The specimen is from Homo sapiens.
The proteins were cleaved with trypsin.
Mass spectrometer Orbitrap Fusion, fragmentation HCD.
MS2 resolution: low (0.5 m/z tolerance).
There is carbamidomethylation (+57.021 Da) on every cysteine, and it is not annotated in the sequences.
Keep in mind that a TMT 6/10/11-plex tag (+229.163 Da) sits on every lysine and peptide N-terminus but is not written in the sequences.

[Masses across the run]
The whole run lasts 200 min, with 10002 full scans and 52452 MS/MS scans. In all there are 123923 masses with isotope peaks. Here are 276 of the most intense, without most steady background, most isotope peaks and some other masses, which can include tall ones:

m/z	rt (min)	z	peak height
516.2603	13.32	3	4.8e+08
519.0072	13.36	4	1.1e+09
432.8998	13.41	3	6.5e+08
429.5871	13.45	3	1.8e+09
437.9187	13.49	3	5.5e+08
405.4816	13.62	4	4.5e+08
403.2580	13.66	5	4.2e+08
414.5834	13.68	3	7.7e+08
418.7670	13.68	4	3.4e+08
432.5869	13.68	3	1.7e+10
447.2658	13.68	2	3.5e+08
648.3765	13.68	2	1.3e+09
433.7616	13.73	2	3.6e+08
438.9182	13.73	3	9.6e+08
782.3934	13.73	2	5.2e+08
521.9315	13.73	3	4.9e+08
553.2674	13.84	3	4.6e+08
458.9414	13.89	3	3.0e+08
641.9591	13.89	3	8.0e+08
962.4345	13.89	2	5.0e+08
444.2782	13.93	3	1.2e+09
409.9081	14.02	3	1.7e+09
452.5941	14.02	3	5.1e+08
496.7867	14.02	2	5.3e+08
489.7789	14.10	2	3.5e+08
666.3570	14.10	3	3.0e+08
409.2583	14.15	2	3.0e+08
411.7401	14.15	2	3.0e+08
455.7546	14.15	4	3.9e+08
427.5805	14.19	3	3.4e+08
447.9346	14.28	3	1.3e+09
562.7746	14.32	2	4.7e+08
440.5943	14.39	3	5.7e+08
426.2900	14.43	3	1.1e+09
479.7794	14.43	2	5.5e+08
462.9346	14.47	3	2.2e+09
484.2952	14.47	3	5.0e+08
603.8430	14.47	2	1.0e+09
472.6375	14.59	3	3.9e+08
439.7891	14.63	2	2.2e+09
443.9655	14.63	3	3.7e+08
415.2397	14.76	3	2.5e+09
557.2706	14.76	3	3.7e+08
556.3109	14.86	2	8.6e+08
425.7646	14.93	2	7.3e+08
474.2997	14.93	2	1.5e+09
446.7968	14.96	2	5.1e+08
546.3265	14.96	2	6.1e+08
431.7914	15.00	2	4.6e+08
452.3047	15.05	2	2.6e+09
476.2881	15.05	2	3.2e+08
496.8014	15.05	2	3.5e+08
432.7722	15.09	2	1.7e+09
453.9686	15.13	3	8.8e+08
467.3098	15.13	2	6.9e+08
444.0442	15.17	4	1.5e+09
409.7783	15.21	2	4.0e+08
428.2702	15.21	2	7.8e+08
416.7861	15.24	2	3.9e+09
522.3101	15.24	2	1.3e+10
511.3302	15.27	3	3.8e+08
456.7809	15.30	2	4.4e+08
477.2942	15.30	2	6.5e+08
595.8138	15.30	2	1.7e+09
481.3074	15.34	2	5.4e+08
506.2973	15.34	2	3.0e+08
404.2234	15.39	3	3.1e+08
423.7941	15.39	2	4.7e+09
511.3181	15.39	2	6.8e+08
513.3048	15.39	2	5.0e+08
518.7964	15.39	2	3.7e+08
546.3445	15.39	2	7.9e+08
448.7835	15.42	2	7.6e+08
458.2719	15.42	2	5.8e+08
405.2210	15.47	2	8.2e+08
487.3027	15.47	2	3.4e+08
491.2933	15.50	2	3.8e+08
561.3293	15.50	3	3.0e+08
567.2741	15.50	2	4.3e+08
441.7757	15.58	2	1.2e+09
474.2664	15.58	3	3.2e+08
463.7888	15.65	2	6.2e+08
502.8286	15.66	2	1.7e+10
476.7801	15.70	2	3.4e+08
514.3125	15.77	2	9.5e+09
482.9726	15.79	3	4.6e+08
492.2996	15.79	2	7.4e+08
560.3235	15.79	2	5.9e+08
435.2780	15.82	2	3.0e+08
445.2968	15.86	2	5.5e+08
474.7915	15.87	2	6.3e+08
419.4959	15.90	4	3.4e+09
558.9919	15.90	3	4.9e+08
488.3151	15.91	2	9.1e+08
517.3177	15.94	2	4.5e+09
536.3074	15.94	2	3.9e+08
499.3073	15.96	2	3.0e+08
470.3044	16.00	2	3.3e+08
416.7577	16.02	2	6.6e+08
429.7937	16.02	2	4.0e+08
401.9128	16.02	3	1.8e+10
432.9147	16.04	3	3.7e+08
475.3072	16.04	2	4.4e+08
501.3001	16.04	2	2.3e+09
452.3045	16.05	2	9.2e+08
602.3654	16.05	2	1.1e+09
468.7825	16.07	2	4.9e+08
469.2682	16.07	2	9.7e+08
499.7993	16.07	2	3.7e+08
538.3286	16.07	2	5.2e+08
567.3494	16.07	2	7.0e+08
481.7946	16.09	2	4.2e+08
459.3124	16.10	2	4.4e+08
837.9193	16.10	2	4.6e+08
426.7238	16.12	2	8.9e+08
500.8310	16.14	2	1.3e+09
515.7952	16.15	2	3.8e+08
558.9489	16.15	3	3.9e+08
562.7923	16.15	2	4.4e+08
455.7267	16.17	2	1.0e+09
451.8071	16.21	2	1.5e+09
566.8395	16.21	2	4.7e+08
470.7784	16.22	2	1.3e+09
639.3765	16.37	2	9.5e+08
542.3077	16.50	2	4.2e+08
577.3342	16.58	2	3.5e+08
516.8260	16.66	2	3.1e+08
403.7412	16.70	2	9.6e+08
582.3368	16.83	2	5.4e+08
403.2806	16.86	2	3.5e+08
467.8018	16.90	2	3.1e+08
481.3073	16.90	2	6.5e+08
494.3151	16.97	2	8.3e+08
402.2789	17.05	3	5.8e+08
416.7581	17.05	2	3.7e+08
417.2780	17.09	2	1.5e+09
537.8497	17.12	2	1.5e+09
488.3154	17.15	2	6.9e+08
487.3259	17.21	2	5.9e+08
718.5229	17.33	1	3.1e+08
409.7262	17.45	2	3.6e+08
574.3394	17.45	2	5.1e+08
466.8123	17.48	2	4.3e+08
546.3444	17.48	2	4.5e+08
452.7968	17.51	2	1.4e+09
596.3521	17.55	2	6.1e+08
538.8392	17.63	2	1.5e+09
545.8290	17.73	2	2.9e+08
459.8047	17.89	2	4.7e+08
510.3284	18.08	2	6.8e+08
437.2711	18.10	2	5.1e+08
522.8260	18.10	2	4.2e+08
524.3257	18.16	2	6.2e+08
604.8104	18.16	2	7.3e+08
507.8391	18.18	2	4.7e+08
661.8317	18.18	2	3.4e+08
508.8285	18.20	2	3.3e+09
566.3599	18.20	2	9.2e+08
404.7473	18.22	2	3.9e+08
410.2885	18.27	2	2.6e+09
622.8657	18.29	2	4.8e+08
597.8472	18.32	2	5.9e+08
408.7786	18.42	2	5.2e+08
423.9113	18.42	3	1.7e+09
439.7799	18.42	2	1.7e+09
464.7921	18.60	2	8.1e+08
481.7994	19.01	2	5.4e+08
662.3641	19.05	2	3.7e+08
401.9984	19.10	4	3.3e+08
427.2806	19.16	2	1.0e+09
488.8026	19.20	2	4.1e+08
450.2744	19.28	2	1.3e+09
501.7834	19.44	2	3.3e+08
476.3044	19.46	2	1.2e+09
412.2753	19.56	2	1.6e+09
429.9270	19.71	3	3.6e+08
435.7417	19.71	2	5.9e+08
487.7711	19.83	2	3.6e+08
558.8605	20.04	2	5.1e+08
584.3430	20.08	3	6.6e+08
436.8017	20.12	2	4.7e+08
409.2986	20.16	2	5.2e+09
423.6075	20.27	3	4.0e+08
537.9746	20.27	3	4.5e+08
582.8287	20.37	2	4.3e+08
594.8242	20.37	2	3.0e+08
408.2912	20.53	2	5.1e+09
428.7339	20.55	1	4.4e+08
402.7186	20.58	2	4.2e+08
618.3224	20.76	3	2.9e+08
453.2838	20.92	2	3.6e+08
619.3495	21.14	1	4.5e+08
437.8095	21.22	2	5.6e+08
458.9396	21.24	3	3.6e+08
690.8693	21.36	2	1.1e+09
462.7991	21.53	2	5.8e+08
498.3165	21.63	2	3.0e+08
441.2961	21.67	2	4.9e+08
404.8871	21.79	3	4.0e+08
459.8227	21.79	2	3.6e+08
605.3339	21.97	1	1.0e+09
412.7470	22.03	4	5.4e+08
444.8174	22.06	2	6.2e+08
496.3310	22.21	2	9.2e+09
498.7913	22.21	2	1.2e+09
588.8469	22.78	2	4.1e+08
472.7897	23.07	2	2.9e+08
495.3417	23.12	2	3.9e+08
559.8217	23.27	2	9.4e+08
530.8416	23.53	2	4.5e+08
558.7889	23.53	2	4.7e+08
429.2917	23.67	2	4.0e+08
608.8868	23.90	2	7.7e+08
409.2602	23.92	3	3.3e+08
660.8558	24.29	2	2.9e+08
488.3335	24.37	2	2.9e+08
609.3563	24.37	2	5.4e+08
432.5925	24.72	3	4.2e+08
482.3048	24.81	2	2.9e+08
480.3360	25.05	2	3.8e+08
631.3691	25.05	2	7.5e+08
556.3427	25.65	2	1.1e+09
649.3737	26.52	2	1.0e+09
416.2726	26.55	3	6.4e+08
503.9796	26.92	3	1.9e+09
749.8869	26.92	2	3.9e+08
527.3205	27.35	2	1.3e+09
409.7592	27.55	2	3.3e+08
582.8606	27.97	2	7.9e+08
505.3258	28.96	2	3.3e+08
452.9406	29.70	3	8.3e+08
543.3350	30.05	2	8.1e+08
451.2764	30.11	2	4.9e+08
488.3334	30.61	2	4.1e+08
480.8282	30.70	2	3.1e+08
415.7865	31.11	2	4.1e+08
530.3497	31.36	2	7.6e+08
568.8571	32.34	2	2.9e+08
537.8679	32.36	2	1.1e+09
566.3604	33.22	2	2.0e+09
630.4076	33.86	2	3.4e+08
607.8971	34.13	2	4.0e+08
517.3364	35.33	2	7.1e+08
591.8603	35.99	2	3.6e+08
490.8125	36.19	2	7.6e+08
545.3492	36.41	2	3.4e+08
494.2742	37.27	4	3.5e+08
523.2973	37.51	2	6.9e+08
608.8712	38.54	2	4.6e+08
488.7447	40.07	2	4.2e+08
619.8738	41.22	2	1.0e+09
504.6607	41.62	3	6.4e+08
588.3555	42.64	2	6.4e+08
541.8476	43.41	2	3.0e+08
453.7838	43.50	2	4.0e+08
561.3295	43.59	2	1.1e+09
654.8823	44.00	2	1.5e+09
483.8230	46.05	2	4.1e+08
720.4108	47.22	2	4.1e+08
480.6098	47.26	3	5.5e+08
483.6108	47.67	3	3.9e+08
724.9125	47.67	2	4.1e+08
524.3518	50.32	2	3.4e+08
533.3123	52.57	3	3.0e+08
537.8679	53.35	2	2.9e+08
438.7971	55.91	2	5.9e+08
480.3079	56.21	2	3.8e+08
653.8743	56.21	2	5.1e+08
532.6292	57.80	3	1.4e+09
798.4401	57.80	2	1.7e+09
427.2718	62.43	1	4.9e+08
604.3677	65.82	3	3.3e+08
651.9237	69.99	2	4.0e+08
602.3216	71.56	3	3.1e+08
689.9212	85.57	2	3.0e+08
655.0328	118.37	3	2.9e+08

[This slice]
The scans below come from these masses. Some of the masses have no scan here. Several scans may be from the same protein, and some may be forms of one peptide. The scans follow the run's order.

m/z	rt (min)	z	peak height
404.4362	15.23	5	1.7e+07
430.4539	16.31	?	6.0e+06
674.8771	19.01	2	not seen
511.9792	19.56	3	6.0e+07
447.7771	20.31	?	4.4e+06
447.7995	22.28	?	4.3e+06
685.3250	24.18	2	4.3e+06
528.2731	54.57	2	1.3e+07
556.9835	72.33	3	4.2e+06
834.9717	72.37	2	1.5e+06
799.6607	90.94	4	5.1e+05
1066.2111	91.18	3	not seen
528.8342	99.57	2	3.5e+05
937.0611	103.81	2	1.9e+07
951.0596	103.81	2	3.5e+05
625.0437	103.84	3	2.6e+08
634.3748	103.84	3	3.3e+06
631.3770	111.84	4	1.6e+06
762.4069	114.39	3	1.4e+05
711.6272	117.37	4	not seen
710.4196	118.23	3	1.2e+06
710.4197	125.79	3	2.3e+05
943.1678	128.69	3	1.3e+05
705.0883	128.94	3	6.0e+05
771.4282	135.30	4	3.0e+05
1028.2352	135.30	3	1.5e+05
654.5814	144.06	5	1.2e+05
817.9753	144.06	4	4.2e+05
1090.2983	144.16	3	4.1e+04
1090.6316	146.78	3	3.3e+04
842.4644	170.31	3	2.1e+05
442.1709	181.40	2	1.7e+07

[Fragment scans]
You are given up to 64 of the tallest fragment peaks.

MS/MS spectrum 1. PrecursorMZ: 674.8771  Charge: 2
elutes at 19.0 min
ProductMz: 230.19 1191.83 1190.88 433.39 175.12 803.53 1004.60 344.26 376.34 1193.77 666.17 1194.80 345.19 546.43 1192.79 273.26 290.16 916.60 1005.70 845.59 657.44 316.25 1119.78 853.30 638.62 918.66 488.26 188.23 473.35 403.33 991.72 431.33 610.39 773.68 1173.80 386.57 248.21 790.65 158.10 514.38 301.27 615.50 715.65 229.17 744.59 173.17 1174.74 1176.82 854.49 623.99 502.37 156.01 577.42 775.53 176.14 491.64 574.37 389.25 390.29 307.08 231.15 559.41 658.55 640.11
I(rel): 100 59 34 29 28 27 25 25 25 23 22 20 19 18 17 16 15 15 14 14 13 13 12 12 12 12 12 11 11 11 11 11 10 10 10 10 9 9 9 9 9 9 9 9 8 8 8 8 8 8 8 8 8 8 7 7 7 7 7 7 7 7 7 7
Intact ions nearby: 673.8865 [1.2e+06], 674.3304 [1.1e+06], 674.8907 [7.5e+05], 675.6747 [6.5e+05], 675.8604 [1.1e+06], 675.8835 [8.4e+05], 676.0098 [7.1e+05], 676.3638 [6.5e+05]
Matched peaks:
- a1, 316.25
- b1, 344.26
- y1, 376.34
- a2, 403.33
- b2, 431.33
- y2, 433.39
- b3, 488.26
- y3, 546.43
- b4, 559.41
- b5-NH3 or y4-H2O, 657.44
- precursor-H2O(2+), 666.17
- a6, 775.53
- y5, 790.65
- b6, 803.53
- b7, 916.60
- y7, 918.66
Proposed peptides:
* NSGADEIGK	0.99
Source protein: DAZ-associated protein 1 (DAZAP1, Q96EP5)

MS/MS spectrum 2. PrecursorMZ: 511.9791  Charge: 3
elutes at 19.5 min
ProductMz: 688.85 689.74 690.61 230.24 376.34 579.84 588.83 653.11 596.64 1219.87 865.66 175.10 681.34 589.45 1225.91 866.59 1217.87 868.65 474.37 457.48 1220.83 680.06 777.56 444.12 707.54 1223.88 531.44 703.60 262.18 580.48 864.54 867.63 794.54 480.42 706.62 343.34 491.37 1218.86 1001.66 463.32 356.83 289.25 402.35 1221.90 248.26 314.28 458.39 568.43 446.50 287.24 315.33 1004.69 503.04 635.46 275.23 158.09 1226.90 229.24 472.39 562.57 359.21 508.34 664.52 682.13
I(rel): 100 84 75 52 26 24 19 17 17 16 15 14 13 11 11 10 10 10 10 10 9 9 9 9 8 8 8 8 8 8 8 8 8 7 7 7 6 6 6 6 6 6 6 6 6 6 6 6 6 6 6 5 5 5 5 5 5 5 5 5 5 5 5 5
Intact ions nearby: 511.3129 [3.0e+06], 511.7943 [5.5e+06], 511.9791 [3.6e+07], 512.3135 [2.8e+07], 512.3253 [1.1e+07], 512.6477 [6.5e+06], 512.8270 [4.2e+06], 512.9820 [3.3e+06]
Matched peaks:
- y1, 376.34
- b2, 472.39
- y9(2+), 588.83
Proposed peptides:
* EITGSSLIQK	0.40
* ELM(ox)KRLNR	0.10
Source protein: Condensin-2 complex subunit G2 (NCAPG2, Q86XI2), if the peptide is right

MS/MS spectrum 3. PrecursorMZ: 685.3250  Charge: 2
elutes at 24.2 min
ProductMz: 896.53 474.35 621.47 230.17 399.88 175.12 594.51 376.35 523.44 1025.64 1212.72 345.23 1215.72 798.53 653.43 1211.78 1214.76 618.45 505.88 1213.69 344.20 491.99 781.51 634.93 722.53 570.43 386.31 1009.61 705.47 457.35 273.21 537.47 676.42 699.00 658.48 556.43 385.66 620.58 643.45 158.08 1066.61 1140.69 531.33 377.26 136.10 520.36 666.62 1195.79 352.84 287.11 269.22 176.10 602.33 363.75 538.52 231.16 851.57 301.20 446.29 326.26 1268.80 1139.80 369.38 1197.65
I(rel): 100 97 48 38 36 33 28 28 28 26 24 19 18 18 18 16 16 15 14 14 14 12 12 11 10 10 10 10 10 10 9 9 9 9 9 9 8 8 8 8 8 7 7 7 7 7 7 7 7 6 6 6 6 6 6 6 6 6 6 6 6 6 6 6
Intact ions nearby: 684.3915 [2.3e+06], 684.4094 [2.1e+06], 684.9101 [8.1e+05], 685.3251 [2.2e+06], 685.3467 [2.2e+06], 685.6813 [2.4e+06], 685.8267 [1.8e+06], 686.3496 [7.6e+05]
Matched peaks:
- Y immonium, 136.10
- y1, 175.12
- y3-NH3, 344.20
- b1, 345.23
- a2, 446.29
- y4-NH3 or b2-NH3, 457.35
- y4 or b2, 474.35
- b3, 531.33
- b4, 618.45
- precursor-H2O(2+), 676.42
- b5, 781.51
- y8, 896.53
- b7, 1009.61
- y9, 1025.64
- b8, 1066.61
- b9, 1195.79
Proposed peptides:
* DEGSYDLGER	0.99
Source protein: Syndecan-2 (SDC2, P34741)

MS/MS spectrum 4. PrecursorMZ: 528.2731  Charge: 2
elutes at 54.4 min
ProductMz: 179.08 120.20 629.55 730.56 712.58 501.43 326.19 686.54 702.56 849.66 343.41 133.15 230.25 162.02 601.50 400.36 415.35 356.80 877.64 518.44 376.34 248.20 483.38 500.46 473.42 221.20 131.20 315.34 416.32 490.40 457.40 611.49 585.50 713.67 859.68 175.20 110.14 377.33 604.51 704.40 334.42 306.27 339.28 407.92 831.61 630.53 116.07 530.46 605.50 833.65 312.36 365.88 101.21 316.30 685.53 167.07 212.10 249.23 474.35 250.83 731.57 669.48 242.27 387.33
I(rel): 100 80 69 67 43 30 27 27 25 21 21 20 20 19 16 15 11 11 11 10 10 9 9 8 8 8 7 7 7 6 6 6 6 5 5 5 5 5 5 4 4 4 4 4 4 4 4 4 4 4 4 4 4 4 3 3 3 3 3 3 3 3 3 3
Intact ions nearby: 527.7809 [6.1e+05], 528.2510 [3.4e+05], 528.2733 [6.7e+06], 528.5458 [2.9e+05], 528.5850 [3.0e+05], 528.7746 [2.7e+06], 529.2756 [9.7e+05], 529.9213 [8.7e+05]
Matched peaks:
- F immonium, 120.20
- y1, 179.08
- a1, 315.34
- y2, 326.19
- b1, 343.41
- b2, 400.36
- a3, 473.42
- b3-H2O, 483.38
- b3, 501.43
- a4, 601.50
- b4-H2O, 611.49
- b4, 629.55
- b4 13C, 630.53
- a5, 702.56
- b5-H2O, 712.58
- b5-H2O 13C, 713.67
- b5, 730.56
- b5 13C, 731.57
- b6-H2O, 859.68
- b6, 877.64
Proposed peptides:
* LGTQTFC	0.99
Source protein: Extended synaptotagmin-1 (ESYT1, Q9BSJ8)

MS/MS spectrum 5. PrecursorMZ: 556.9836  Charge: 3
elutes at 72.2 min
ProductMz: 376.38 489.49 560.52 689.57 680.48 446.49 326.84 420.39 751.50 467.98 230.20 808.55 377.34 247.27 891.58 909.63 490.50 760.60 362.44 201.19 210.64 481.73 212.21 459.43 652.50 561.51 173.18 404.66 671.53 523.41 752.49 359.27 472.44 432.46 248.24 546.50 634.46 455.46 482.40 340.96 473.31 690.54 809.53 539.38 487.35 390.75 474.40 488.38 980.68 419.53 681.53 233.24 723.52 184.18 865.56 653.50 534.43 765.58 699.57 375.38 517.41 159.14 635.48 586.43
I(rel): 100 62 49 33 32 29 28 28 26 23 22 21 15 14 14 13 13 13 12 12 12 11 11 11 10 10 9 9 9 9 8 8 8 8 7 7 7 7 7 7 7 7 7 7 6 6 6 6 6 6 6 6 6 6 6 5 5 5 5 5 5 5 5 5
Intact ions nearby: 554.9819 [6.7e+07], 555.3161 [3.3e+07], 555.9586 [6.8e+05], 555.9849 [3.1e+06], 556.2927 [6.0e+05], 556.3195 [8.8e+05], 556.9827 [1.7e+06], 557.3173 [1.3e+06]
Matched peaks:
- y1, 376.38
- y1 13C, 377.34
- b1, 420.39
- b6-H2O(2+), 446.49
- b6(2+), 455.46
- y2-NH3, 472.44
- y2, 489.49
- y2 13C, 490.50
- b2, 517.41
- b8-H2O(2+), 546.50
- y3, 560.52
- y3 13C, 561.51
- a3, 652.50
- y4-H2O, 671.53
- b3, 680.48
- b3 13C, 681.53
- y4, 689.57
- y4 13C, 690.54
- a4, 723.52
- b4, 751.50
- b4 13C, 752.49
- y5, 760.60
- b5, 808.55
- b5 13C, 809.53
- b6-H2O, 891.58
- b6, 909.63
- b7, 980.68
Proposed peptides:
* W(kyn)PYAGTAEAIK	0.90
Source protein: Glutamine amidotransferase-like class 1 domain-containing protein 3, mitochondrial (GATD3, P0DPI2)

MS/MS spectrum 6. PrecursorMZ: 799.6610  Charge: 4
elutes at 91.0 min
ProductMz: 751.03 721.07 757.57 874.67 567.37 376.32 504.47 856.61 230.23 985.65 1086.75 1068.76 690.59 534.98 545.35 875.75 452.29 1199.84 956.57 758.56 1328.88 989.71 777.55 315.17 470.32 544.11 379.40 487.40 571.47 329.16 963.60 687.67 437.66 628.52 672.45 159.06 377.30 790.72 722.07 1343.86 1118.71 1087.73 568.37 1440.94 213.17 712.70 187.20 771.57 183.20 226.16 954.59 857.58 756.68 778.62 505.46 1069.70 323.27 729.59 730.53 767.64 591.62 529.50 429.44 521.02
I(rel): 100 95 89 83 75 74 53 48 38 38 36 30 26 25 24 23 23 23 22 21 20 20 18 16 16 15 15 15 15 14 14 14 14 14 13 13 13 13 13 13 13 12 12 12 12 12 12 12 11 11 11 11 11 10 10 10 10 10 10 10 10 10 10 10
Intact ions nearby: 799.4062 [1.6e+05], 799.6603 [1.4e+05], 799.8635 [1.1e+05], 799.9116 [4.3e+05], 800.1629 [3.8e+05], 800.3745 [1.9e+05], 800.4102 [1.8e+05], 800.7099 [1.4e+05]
Matched peaks:
- y1, 376.32
- y1 13C, 377.30
- a3, 429.44
- y2, 504.47
- y2 13C, 505.46
- b9(2+), 544.11
- b4, 571.47
- b5, 628.52
- y3, 690.59
- y10(2+), 721.07
- b6 or b13(2+), 757.57
- y4, 777.55
- y4 13C, 778.62
- b7, 856.61
- y5, 874.67
- y5 13C, 875.75
- b8, 985.65
- y6, 989.71
- b9-H2O, 1068.76
- b9, 1086.75
- b9 13C, 1087.73
- y7, 1118.71
- b10, 1199.84
- b11, 1328.88
- y9, 1343.86
- y10, 1440.94
Proposed peptides:
* VGANGEVETLEQGELPPQEDPSWQK	0.99
Source protein: Transcriptional repressor CTCF (CTCF, P49711)

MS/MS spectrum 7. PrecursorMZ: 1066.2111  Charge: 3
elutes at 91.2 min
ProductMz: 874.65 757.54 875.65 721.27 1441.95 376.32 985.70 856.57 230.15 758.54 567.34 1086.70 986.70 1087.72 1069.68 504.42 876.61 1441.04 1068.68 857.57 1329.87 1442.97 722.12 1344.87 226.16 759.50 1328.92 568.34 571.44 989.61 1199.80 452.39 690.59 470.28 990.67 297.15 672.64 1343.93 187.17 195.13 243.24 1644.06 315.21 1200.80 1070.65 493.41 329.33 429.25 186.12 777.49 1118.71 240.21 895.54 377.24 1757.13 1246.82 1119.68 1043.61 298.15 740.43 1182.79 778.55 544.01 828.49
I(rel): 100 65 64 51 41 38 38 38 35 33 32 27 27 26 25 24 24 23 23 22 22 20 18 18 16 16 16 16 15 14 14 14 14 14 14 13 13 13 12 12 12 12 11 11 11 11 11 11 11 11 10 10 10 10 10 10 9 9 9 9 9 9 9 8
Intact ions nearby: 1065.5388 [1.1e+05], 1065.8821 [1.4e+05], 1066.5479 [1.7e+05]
Matched peaks:
- b1, 329.33
- y1, 376.32
- y1 13C, 377.24
- b8(2+), 493.41
- y2, 504.42
- b9(2+), 544.01
- b4, 571.44
- y3, 690.59
- y10(2+), 721.27
- b6-NH3, 740.43
- b6 or b13(2+), 757.54
- y4 or y11(2+), 777.49
- b7, 856.57
- y5, 874.65
- y5 13C, 875.65
- b8, 985.70
- b8 13C, 986.70
- y6, 989.61
- b9-H2O, 1068.68
- b9-NH3, 1069.68
- b9-NH3 13C, 1070.65
- b9, 1086.70
- y7, 1118.71
- b10-NH3, 1182.79
- b10, 1199.80
- b10 13C, 1200.80
- y8, 1246.82
- b11, 1328.92
- y9, 1343.93
Proposed peptides:
* VGANGEVETLEQGELPPQEDPSWQK selected as M+1	0.60
* VGAN(deam)GEVETLEQGELPPQEDPSWQK	0.05
Source protein: Transcriptional repressor CTCF (CTCF, P49711), if the peptide is right

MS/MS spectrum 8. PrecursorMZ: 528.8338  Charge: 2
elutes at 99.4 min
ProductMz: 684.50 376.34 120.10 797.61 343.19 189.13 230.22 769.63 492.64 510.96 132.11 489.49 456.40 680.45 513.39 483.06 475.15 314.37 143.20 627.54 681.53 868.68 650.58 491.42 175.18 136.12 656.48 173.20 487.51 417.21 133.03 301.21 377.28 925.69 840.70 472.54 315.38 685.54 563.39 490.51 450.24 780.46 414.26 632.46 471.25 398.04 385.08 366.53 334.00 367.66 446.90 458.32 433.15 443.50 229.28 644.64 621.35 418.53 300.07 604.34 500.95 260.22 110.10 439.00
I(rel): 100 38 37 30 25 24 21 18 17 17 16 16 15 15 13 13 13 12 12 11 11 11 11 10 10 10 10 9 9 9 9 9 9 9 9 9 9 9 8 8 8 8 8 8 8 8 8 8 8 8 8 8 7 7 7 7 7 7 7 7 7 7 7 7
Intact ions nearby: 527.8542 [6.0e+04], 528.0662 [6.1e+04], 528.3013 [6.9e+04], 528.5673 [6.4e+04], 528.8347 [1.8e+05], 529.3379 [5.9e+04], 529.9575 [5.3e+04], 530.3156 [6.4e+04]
Matched peaks:
- y1, 132.11
- y2, 189.13
- y3, 260.22
- b1, 343.19
- b2, 456.40
- y6, 487.51
- b4, 627.54
- b5, 684.50
- b5 13C, 685.54
- b6-NH3, 780.46
- b6, 797.61
- b7, 868.68
- b8, 925.69
Proposed peptides:
* LINGGIAGL	0.99
Source protein: Mitochondrial glutamate carrier 1 (SLC25A22, Q9H936)

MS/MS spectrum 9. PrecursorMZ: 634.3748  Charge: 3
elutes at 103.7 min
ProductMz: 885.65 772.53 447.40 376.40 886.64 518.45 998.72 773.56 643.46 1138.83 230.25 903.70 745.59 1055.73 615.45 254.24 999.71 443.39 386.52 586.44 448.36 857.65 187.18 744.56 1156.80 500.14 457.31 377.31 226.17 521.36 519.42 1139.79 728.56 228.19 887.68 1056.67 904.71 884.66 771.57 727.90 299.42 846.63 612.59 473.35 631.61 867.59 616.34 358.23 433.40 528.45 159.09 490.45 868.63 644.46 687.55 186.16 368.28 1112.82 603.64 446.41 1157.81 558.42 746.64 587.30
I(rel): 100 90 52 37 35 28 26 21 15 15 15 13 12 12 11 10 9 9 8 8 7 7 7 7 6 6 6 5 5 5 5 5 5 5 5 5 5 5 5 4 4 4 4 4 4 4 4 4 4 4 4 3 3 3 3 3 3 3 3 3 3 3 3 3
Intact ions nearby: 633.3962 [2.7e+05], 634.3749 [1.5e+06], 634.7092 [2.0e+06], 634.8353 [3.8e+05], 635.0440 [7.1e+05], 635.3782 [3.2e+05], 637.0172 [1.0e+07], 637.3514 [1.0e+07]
Matched peaks:
- y1, 376.40
- y1 13C, 377.31
- y7-H2O(2+) or b6(2+), 443.39
- y2, 447.40
- y2 13C, 448.36
- b2, 473.35
- y3, 518.45
- b8(2+), 528.45
- a3, 558.42
- b3, 586.44
- b3 13C, 587.30
- y4-NH3 or a4, 615.45
- b4, 643.46
- b4 13C, 644.46
- a5, 744.56
- y5, 745.59
- y5 13C, 746.64
- b5 or y13(2+), 772.53
- y6, 846.63
- a6, 857.65
- b6-H2O, 867.59
- b6, 885.65
- b6 13C, 886.64
- y7, 903.70
- y7 13C, 904.71
- b7, 998.72
- b7 13C, 999.71
- b8, 1055.73
- b8 13C, 1056.67
- y9-NH3, 1112.82
- b9-H2O, 1138.83
- b9-H2O 13C, 1139.79
- b9, 1156.80
- b9 13C, 1157.81
Proposed peptides:
* QS(fo)LGELIGTLNAAK	0.90
Source protein: Triosephosphate isomerase (TPI1, P60174)

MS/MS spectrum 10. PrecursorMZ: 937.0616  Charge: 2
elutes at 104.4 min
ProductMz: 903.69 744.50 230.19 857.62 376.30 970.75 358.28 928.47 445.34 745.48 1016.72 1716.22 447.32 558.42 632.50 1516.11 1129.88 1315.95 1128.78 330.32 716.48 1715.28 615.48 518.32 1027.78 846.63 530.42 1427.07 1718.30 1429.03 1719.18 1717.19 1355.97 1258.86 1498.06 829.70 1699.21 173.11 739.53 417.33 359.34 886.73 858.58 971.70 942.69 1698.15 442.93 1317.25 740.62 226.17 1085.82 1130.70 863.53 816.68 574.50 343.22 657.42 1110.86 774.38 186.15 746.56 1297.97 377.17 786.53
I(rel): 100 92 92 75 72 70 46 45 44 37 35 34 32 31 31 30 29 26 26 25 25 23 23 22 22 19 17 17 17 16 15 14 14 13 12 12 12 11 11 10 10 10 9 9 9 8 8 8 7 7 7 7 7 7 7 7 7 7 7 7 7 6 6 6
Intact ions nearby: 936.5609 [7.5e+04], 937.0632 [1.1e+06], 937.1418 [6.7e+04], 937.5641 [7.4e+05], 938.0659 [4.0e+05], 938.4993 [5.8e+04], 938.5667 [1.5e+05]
Against scan 9, the neutral mass is about 27.99 Da lighter. Shared peaks include that scan's y1, y2, y3, y6 and y7. Shifted by that mass: scan 9's b2 to 445.34, b3 to 558.42, b4 to 615.48, b6 to 857.62, b7 to 970.75.
Matched peaks:
- a1, 330.32
- b1, 358.28
- y1, 376.30
- y1 13C, 377.17
- a2, 417.33
- b2, 445.34
- y2, 447.32
- y3, 518.32
- a3, 530.42
- b3, 558.42
- b4, 615.48
- y4, 632.50
- a5, 716.48
- b5, 744.50
- a6 or y6-NH3, 829.70
- y6, 846.63
- b6, 857.62
- b6 13C, 858.58
- y7, 903.69
- precursor-H2O(2+), 928.47
- a7, 942.69
- b7, 970.75
- b7 13C, 971.70
- y8, 1016.72
- b8, 1027.78
- b9-H2O, 1110.86
- b9, 1128.78
- y9, 1129.88
- y9 13C, 1130.70
- y10, 1258.86
- y11-H2O, 1297.97
- y11, 1315.95
- b11, 1355.97
- b12, 1427.07
- y12, 1429.03
- b13 or y13-H2O, 1498.06
- y13, 1516.11
Proposed peptides:
* QSLGELIGTLNAAK	0.99
Source protein: Triosephosphate isomerase (TPI1, P60174)

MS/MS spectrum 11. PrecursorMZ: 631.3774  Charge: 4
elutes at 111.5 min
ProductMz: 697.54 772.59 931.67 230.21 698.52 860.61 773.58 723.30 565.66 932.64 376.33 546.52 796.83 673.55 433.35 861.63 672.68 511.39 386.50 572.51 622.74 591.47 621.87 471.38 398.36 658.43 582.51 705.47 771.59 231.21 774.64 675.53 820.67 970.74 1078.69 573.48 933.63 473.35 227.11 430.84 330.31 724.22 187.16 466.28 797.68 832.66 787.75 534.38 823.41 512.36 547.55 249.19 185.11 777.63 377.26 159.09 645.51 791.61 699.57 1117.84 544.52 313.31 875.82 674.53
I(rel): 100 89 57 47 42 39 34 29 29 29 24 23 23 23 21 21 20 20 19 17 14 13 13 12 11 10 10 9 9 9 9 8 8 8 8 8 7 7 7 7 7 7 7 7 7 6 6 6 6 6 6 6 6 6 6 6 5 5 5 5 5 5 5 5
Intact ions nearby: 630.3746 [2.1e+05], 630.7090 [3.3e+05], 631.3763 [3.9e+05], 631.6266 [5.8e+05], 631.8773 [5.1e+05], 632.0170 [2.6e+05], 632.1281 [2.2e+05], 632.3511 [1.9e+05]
Matched peaks:
- y1, 376.33
- y1 13C, 377.26
- b2, 398.36
- y2, 433.35
- b3, 511.39
- b3 13C, 512.36
- y3, 546.52
- y3 13C, 547.55
- y6(2+), 565.66
- b4, 582.51
- y4-NH3, 658.43
- y8(2+), 672.68
- y4, 675.53
- b5 or b11(2+), 697.54
- y9(2+), 723.30
- y5, 772.59
- y5 13C, 773.58
- y10(2+), 796.83
- b6, 860.61
- b6 13C, 861.63
- b7, 931.67
- b7 13C, 932.64
- b8, 1078.69
Proposed peptides:
* PAIADYAFTTLKPELGK	0.99
Source protein: GTP-binding protein 10 (GTPBP10, A4D1E9)

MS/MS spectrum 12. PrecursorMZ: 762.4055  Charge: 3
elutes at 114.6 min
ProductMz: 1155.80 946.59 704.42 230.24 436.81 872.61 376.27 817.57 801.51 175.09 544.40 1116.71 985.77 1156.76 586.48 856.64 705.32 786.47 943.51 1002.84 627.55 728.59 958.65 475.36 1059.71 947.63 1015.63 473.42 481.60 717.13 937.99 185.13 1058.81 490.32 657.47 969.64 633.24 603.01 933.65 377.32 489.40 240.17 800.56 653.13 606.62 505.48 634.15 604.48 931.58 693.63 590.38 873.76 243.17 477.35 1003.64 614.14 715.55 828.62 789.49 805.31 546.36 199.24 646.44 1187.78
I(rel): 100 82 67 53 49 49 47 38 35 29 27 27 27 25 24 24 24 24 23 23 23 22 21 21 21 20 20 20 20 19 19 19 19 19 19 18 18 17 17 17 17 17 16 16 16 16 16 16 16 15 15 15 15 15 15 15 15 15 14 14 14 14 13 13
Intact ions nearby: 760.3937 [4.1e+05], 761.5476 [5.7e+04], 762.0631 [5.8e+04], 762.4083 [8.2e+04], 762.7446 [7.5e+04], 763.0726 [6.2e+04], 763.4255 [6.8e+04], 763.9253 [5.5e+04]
Matched peaks:
- y1, 175.09
- a2, 477.35
- b2, 505.48
- y11(2+), 614.14
- y5, 627.55
- b3, 633.24
- b4, 704.42
- b4 13C, 705.32
- b12(2+), 786.47
- b5-NH3, 800.56
- b5, 817.57
- y7, 828.62
- b6, 946.59
- b6 13C, 947.63
- y9, 1058.81
- b7, 1059.71
- y10, 1155.80
- y10 13C, 1156.76
Proposed peptides:
* CDQALELAPDDNSLLLLR	0.99
Source protein: LON peptidase N-terminal domain and RING finger protein 2 (LONRF2, Q1L5Z9)

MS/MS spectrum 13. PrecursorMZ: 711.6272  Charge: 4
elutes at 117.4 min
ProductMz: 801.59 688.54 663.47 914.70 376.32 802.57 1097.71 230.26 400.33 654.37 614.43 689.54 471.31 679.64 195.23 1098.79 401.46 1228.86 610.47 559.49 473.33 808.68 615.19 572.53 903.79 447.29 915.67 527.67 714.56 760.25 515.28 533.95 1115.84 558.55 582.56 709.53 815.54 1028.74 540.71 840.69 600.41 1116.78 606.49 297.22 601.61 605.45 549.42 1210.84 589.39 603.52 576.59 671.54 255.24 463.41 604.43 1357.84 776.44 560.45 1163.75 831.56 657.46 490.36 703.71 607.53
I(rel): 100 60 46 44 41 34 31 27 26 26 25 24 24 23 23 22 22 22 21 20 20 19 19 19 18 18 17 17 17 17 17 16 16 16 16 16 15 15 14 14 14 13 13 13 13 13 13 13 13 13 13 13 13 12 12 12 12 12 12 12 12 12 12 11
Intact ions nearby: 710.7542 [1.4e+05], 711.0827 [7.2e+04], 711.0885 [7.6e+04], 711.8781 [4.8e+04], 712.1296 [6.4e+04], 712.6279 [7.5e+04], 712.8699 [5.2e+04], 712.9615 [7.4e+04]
Matched peaks:
- y2-NH3, 255.24
- y4, 400.33
- y5, 471.31
- b3, 559.49
- y6, 600.41
- y12(2+), 614.43
- b4, 688.54
- b4 13C, 689.54
- y7, 714.56
- y15(2+), 760.25
- b5, 801.59
- b5 13C, 802.57
- y16(2+), 808.68
- y8, 815.54
- b6, 914.70
- b6 13C, 915.67
- b7, 1028.74
- b8-H2O, 1097.71
- b8-H2O 13C, 1098.79
- b8, 1115.84
- b8 13C, 1116.78
- b9-H2O, 1210.84
- b9, 1228.86
Proposed peptides:
* SLEEILNSIPPPPPPAM(ox)TNEAGAPR	0.99
Source protein: Structural maintenance of chromosomes protein 4 (SMC4, Q9NTJ3)

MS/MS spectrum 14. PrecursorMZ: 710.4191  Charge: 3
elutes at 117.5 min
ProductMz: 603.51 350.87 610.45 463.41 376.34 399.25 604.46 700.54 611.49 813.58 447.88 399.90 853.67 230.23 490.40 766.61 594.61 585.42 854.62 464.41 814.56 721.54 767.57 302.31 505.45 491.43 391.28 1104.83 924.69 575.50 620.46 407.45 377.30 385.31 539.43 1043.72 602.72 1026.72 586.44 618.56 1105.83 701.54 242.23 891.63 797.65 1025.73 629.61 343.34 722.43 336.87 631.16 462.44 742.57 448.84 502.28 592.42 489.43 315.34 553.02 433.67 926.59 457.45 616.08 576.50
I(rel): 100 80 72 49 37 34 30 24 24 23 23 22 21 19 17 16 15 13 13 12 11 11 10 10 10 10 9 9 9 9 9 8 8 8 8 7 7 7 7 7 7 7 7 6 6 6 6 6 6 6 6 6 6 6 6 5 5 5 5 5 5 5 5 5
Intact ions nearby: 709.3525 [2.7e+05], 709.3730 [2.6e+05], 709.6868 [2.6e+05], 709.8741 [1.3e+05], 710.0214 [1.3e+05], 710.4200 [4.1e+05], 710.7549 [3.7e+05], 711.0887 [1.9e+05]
Matched peaks:
- b3(2+), 302.31
- a1, 315.34
- b1, 343.34
- b4(2+), 350.87
- y1, 376.34
- y1 13C, 377.30
- b5(2+), 399.25
- b6(2+), 447.88
- a2, 462.44
- y2, 463.41
- y2 13C, 464.41
- b2, 490.40
- b8(2+), 553.02
- a3, 575.50
- b3-H2O, 585.42
- y3-H2O, 592.42
- b9-H2O(2+), 594.61
- b3 or b9(2+), 603.51
- y3, 610.45
- y3 13C, 611.49
- y10(2+), 618.56
- b4, 700.54
- b4 13C, 701.54
- y5, 766.61
- y5 13C, 767.57
- b5, 797.65
- y6, 853.67
- y6 13C, 854.62
- y7, 924.69
- y8, 1025.73
- b8, 1104.83
- b8 13C, 1105.83
Proposed peptides:
* LM(ox)LPPPPLTASGVFSK	0.99
Source protein: DNA ligase 1 (LIG1, P18858)

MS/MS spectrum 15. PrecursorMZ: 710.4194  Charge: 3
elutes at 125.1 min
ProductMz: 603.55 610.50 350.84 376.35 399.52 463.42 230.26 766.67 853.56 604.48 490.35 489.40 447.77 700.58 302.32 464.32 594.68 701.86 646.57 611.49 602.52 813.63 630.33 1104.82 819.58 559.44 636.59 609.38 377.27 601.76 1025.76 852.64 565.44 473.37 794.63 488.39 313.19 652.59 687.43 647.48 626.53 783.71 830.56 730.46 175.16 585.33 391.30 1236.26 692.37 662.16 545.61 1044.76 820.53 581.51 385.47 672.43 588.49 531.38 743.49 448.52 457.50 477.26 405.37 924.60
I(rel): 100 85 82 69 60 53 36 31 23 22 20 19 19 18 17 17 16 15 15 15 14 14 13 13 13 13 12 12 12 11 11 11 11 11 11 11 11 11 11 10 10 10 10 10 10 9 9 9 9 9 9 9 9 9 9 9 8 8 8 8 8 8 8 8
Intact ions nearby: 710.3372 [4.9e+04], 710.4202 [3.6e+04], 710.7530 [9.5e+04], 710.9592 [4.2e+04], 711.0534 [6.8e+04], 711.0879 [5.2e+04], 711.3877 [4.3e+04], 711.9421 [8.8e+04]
Same precursor as scan 14, but 8 min later. The peaks in common include that scan's b8, y1, y2, y3, y5, y6, y7 and y8.
Matched peaks:
- b4(2+), 350.84
- y1, 376.35
- y1 13C, 377.27
- b5(2+), 399.52
- y2, 463.42
- y2 13C, 464.32
- b2, 490.35
- b9-H2O(2+), 594.68
- b9(2+) or b3, 603.55
- y3, 610.50
- y3 13C, 611.49
- b4, 700.58
- y5, 766.67
- y6, 853.56
- y7, 924.60
- y8, 1025.76
- b8, 1104.82
Proposed peptides:
* LM(ox)LPPPPLTASGVFSK	0.99
Source protein: DNA ligase 1 (LIG1, P18858)

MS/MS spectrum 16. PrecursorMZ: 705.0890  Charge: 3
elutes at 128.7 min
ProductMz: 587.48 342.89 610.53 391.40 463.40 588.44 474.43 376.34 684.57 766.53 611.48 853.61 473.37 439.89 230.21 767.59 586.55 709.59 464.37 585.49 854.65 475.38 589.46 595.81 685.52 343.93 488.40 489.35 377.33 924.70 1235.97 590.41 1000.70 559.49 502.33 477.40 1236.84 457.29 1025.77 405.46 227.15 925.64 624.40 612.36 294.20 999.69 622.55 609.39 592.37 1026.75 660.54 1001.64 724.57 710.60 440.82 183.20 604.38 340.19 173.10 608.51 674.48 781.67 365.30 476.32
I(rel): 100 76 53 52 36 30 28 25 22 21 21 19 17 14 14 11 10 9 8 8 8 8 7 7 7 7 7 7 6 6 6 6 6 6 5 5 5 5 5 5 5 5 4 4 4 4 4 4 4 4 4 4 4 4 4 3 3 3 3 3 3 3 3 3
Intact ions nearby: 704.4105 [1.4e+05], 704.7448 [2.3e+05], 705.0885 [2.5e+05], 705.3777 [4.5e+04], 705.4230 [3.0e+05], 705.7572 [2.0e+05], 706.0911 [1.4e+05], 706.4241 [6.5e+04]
Compared with scan 14, the neutral mass is about 15.99 Da lighter. The peaks in common include scan 14's y1, y2, y3, y5, y6, y7 and y8. Moved by the same mass, divided by the ion's charge: scan 14's b2 to 474.43, b4 to 684.57, b4(2+) to 342.89, b5 to 781.67, b5(2+) to 391.40.
Matched peaks:
- b4(2+), 342.89
- y1, 376.34
- y1 13C, 377.33
- b5(2+), 391.40
- b6(2+), 439.89
- y2, 463.40
- y2 13C, 464.37
- b2, 474.43
- b2 13C, 475.38
- a3, 559.49
- b9-H2O(2+), 586.55
- b3, 587.48
- b3 13C, 588.44
- y3-H2O, 592.37
- y3, 610.53
- y3 13C, 611.48
- b11(2+), 674.48
- b4, 684.57
- b4 13C, 685.52
- y4, 709.59
- y4 13C, 710.60
- y5, 766.53
- y5 13C, 767.59
- b5, 781.67
- y6, 853.61
- y6 13C, 854.65
- y7, 924.70
- y7 13C, 925.64
- y8, 1025.77
Proposed peptides:
* LMLPPPPLTASGVFSK	0.99
Source protein: DNA ligase 1 (LIG1, P18858)

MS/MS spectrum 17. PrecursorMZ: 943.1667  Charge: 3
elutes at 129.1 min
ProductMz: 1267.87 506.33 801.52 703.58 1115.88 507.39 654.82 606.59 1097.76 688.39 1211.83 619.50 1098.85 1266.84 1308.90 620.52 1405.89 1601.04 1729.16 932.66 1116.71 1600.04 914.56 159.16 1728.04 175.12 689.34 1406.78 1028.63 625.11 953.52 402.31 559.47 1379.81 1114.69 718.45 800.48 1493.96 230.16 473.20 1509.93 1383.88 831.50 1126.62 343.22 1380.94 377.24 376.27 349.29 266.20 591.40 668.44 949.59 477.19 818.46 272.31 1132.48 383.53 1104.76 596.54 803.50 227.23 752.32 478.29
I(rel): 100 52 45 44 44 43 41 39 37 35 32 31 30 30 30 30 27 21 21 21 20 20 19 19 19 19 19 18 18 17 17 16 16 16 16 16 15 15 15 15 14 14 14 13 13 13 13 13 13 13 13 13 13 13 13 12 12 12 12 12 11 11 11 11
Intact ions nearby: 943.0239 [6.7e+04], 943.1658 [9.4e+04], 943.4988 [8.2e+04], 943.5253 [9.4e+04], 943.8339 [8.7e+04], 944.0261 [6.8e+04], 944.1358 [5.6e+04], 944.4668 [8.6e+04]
Compared with scan 13, this peptide measures about 16.00 Da lighter. The peaks in common include that scan's b3, b4, b5, b6, b7 and b8. Shifted by that mass, divided by the ion's charge: that scan's y12(2+) to 606.59, y15(2+) to 752.32.
Matched peaks:
- y1, 175.12
- y2, 272.31
- y3, 343.22
- b3, 559.47
- y12(2+), 606.59
- y13(2+), 654.82
- b4, 688.39
- b4 13C, 689.34
- y14(2+), 703.58
- y15(2+), 752.32
- b5, 801.52
- b6, 914.56
- b16-H2O(2+), 932.66
- b7, 1028.63
- b8-H2O or y11-NH3, 1097.76
- y11, 1114.69
- b8, 1115.88
- b8 13C, 1116.71
- y12, 1211.83
- y13, 1308.90
- y14, 1405.89
- y14 13C, 1406.78
- y16, 1600.04
- y16 13C, 1601.04
Proposed peptides:
* SLEEILNSIPPPPPPAMTNEAGAPR	0.99
Source protein: Structural maintenance of chromosomes protein 4 (SMC4, Q9NTJ3)

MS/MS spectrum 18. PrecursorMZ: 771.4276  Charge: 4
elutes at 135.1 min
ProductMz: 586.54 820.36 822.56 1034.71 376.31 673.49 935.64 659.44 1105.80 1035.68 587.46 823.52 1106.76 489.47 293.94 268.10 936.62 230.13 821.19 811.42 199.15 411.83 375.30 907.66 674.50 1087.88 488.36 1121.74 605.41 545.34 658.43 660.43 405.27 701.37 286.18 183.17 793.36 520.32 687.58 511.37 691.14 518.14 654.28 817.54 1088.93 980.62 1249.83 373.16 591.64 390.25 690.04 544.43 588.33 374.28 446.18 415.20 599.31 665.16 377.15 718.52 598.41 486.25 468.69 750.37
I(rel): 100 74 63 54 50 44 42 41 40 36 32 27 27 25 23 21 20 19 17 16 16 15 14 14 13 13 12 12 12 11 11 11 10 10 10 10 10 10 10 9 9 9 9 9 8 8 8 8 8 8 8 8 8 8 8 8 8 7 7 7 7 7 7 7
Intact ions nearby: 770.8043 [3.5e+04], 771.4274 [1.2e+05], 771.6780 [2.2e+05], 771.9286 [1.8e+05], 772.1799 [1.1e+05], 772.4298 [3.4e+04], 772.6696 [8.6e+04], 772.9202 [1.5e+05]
Matched peaks:
- y3(2+), 293.94
- y1, 376.31
- y1 13C, 377.15
- y2, 489.47
- b3, 545.34
- y3, 586.54
- y3 13C, 587.46
- b4, 659.44
- b4 13C, 660.43
- y4, 673.49
- y4 13C, 674.50
- b12(2+), 820.36
- b5, 822.56
- b5 13C, 823.52
- y6, 907.66
- b6, 935.64
- b6 13C, 936.62
- b15-H2O(2+), 980.62
- b7, 1034.71
- b7 13C, 1035.68
- y8, 1105.80
- y8 13C, 1106.76
- b8, 1121.74
- b9, 1249.83
Proposed peptides:
* ESVNYLVSQQNM(ox)LLIPTSFSPLK	0.99
Source protein: Protein NipSnap homolog 3A (NIPSNAP3A, Q9UFN0)

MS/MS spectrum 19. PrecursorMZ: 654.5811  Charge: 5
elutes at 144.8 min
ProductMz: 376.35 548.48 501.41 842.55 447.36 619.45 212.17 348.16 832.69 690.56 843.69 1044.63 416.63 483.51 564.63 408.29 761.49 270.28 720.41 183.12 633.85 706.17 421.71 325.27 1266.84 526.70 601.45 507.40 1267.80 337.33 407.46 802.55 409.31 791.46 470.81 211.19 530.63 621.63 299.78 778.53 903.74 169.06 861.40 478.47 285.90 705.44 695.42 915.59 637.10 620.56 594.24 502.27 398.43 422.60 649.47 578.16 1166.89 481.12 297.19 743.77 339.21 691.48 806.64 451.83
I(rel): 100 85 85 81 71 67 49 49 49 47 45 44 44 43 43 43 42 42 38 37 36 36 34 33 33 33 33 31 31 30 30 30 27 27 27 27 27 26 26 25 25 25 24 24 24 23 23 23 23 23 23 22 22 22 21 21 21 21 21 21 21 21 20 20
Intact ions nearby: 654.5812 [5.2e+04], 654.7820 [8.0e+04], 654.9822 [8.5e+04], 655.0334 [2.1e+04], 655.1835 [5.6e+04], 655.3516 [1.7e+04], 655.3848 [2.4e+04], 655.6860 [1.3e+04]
Matched peaks:
- b4(2+), 299.78
- y1, 376.35
- y2, 447.36
- b3, 501.41
- b3 13C, 502.27
- y3, 548.48
- y4, 619.45
- y4 13C, 620.56
- y5, 690.56
- y5 13C, 691.48
- b5, 695.42
- y14(2+), 705.44
- y6, 761.49
- y7, 832.69
- b6, 842.55
- b6 13C, 843.69
- y8, 903.74
- b10, 1266.84
- b10 13C, 1267.80
Proposed peptides:
* AVTPPM(ox)PLLTPATPGGLPPAAAVAAAAATAK	0.90
Source protein: Poly(U)-binding-splicing factor PUF60 (PUF60, Q9UHX1)

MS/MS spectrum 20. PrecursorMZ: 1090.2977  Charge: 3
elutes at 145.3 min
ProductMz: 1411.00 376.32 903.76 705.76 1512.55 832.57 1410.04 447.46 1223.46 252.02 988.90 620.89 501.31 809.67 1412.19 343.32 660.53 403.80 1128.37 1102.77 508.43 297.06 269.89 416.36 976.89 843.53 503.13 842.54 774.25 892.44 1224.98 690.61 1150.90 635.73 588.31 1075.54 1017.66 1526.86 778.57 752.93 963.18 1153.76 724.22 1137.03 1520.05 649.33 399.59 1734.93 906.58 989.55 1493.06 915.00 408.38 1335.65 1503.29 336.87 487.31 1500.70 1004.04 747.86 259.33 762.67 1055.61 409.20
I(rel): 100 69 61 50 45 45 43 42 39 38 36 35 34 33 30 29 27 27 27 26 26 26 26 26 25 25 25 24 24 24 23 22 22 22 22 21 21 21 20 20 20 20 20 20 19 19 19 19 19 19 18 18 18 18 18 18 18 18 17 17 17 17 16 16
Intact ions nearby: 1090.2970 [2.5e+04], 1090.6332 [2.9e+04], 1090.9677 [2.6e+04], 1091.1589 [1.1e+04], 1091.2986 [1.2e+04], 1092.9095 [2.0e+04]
Same neutral mass as scan 19, in a different charge state. Recurring here: scan 19's b3, b6, y1, y2, y5, y7, y8 and y14(2+).
Matched peaks:
- y1, 376.32
- y2, 447.46
- b3, 501.31
- y5, 690.61
- y14(2+), 705.76
- y7, 832.57
- b6, 842.54
- y8, 903.76
- y14, 1410.04
Proposed peptides:
* AVTPPM(ox)PLLTPATPGGLPPAAAVAAAAATAK	0.90
Source protein: Poly(U)-binding-splicing factor PUF60 (PUF60, Q9UHX1)

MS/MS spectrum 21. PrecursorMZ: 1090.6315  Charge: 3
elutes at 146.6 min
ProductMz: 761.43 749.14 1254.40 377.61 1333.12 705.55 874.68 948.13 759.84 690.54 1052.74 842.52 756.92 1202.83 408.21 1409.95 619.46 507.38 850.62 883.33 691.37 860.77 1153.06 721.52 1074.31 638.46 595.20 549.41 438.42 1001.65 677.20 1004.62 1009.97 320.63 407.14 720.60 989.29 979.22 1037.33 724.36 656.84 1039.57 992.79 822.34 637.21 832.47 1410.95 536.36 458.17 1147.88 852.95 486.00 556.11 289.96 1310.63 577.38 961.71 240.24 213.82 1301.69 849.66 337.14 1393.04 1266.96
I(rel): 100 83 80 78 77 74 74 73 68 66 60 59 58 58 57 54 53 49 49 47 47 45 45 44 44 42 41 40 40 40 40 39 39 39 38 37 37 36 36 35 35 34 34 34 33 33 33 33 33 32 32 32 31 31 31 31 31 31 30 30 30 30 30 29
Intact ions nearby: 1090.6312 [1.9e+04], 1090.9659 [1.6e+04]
Matched peaks:
- y4, 619.46
- y5, 690.54
- y6, 761.43
- y7, 832.47
- b6, 842.52
- b18(2+), 979.22
- y22(2+) or b8, 1052.74
- b10, 1266.96
- y14-NH3, 1393.04
- y14, 1409.95
- y14 13C, 1410.95
Proposed peptides:
* AVTPPM(ox)PLLTPATPGGLPPAAAVAAAAATAK selected as M+1	0.75
Source protein: Poly(U)-binding-splicing factor PUF60 (PUF60, Q9UHX1), if the peptide is right

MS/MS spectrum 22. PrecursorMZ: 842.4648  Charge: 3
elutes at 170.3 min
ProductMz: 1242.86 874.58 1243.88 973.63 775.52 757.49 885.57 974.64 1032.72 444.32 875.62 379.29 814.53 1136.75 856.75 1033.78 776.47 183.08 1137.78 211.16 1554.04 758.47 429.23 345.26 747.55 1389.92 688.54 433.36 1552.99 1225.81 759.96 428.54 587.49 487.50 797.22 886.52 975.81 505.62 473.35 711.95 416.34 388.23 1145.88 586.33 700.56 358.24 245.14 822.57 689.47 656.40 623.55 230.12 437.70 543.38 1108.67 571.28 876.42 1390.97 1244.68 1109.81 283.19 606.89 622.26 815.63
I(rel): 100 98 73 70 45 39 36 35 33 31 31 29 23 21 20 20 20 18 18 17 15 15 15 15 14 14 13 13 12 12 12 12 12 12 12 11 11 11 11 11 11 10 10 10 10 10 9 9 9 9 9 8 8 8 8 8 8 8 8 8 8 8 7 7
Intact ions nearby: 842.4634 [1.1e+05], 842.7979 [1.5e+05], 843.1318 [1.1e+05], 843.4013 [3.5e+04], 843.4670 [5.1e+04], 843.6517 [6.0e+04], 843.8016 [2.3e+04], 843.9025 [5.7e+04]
Matched peaks:
- y3 or b1, 345.26
- a2, 416.34
- b2, 444.32
- y4, 473.35
- b7(2+), 487.50
- y5, 587.49
- y11(2+), 622.26
- b4, 688.54
- y6, 700.56
- b11(2+), 747.55
- b5-H2O, 757.49
- b5-H2O 13C, 758.47
- b5, 775.52
- b5 13C, 776.47
- y7, 814.53
- y7 13C, 815.63
- b13(2+), 856.75
- b6, 874.58
- b6 13C, 875.62
- y8, 885.57
- y8 13C, 886.52
- b7, 973.63
- b7 13C, 974.64
- y9, 1032.72
- y9 13C, 1033.78
- a8, 1108.67
- b8, 1136.75
- b8 13C, 1137.78
- y11, 1242.86
- y11 13C, 1243.88
- y12, 1389.92
- y12 13C, 1390.97
- y13, 1552.99
Proposed peptides:
* DVPFSVVYFPLFANLNQLGR	0.99
Source protein: Mitochondrial glutamate carrier 1 (SLC25A22, Q9H936)

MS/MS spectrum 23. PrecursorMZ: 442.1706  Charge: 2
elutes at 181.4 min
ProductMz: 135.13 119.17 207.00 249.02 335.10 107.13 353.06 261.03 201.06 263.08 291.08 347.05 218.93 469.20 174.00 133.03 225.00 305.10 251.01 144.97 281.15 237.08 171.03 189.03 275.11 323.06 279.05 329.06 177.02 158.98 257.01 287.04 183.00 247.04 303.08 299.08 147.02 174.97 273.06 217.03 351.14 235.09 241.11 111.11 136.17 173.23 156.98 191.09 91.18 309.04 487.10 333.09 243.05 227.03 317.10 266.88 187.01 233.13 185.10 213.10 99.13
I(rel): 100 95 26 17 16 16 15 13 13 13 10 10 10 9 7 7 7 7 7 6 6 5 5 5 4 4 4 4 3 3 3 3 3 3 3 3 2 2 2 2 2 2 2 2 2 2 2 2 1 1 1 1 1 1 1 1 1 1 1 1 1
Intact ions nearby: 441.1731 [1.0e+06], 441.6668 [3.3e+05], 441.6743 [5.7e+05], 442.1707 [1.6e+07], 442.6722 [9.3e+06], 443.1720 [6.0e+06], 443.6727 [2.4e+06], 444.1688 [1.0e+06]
Matched peaks: nothing assigned
Proposed peptides: unassigned

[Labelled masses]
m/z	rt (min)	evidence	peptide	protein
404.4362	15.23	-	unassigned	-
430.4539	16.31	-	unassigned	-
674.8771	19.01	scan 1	NSGADEIGK	DAZAP1
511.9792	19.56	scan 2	EITGSSLIQK (only a guess)	NCAPG2, if the peptide is right
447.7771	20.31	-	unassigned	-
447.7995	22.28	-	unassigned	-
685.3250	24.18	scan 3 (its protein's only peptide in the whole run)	DEGSYDLGER	SDC2 (rests on one peptide)
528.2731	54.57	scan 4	LGTQTFC	ESYT1
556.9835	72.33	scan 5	W(kyn)PYAGTAEAIK	GATD3
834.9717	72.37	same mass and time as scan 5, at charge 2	W(kyn)PYAGTAEAIK	GATD3
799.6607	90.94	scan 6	VGANGEVETLEQGELPPQEDPSWQK	CTCF
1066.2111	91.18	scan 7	VGANGEVETLEQGELPPQEDPSWQK selected as M+1 (uncertain)	CTCF, if the peptide is right
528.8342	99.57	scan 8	LINGGIAGL	SLC25A22
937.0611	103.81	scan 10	QSLGELIGTLNAAK	TPI1
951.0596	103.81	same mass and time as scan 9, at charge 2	QS(fo)LGELIGTLNAAK	TPI1
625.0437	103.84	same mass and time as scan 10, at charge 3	QSLGELIGTLNAAK	TPI1
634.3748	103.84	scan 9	QS(fo)LGELIGTLNAAK	TPI1
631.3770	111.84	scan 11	PAIADYAFTTLKPELGK	GTPBP10
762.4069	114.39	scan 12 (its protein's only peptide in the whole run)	CDQALELAPDDNSLLLLR	LONRF2 (rests on one peptide)
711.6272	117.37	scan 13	SLEEILNSIPPPPPPAM(ox)TNEAGAPR	SMC4
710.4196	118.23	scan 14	LM(ox)LPPPPLTASGVFSK	LIG1
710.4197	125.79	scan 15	LM(ox)LPPPPLTASGVFSK	LIG1
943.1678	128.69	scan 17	SLEEILNSIPPPPPPAMTNEAGAPR	SMC4
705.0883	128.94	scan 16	LMLPPPPLTASGVFSK	LIG1
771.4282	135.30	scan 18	ESVNYLVSQQNM(ox)LLIPTSFSPLK	NIPSNAP3A
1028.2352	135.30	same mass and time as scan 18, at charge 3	ESVNYLVSQQNM(ox)LLIPTSFSPLK	NIPSNAP3A
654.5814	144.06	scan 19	AVTPPM(ox)PLLTPATPGGLPPAAAVAAAAATAK	PUF60
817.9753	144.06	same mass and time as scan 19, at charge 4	AVTPPM(ox)PLLTPATPGGLPPAAAVAAAAATAK	PUF60
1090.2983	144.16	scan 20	AVTPPM(ox)PLLTPATPGGLPPAAAVAAAAATAK	PUF60
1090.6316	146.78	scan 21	AVTPPM(ox)PLLTPATPGGLPPAAAVAAAAATAK selected as M+1 (uncertain)	PUF60, if the peptide is right
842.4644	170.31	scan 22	DVPFSVVYFPLFANLNQLGR	SLC25A22
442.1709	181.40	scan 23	unassigned	-

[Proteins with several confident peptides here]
- Scans 8 and 22: 2 peptides of Mitochondrial glutamate carrier 1 (SLC25A22, Q9H936). These scans cover residues 12-20 and 197-216 of its 323 residues.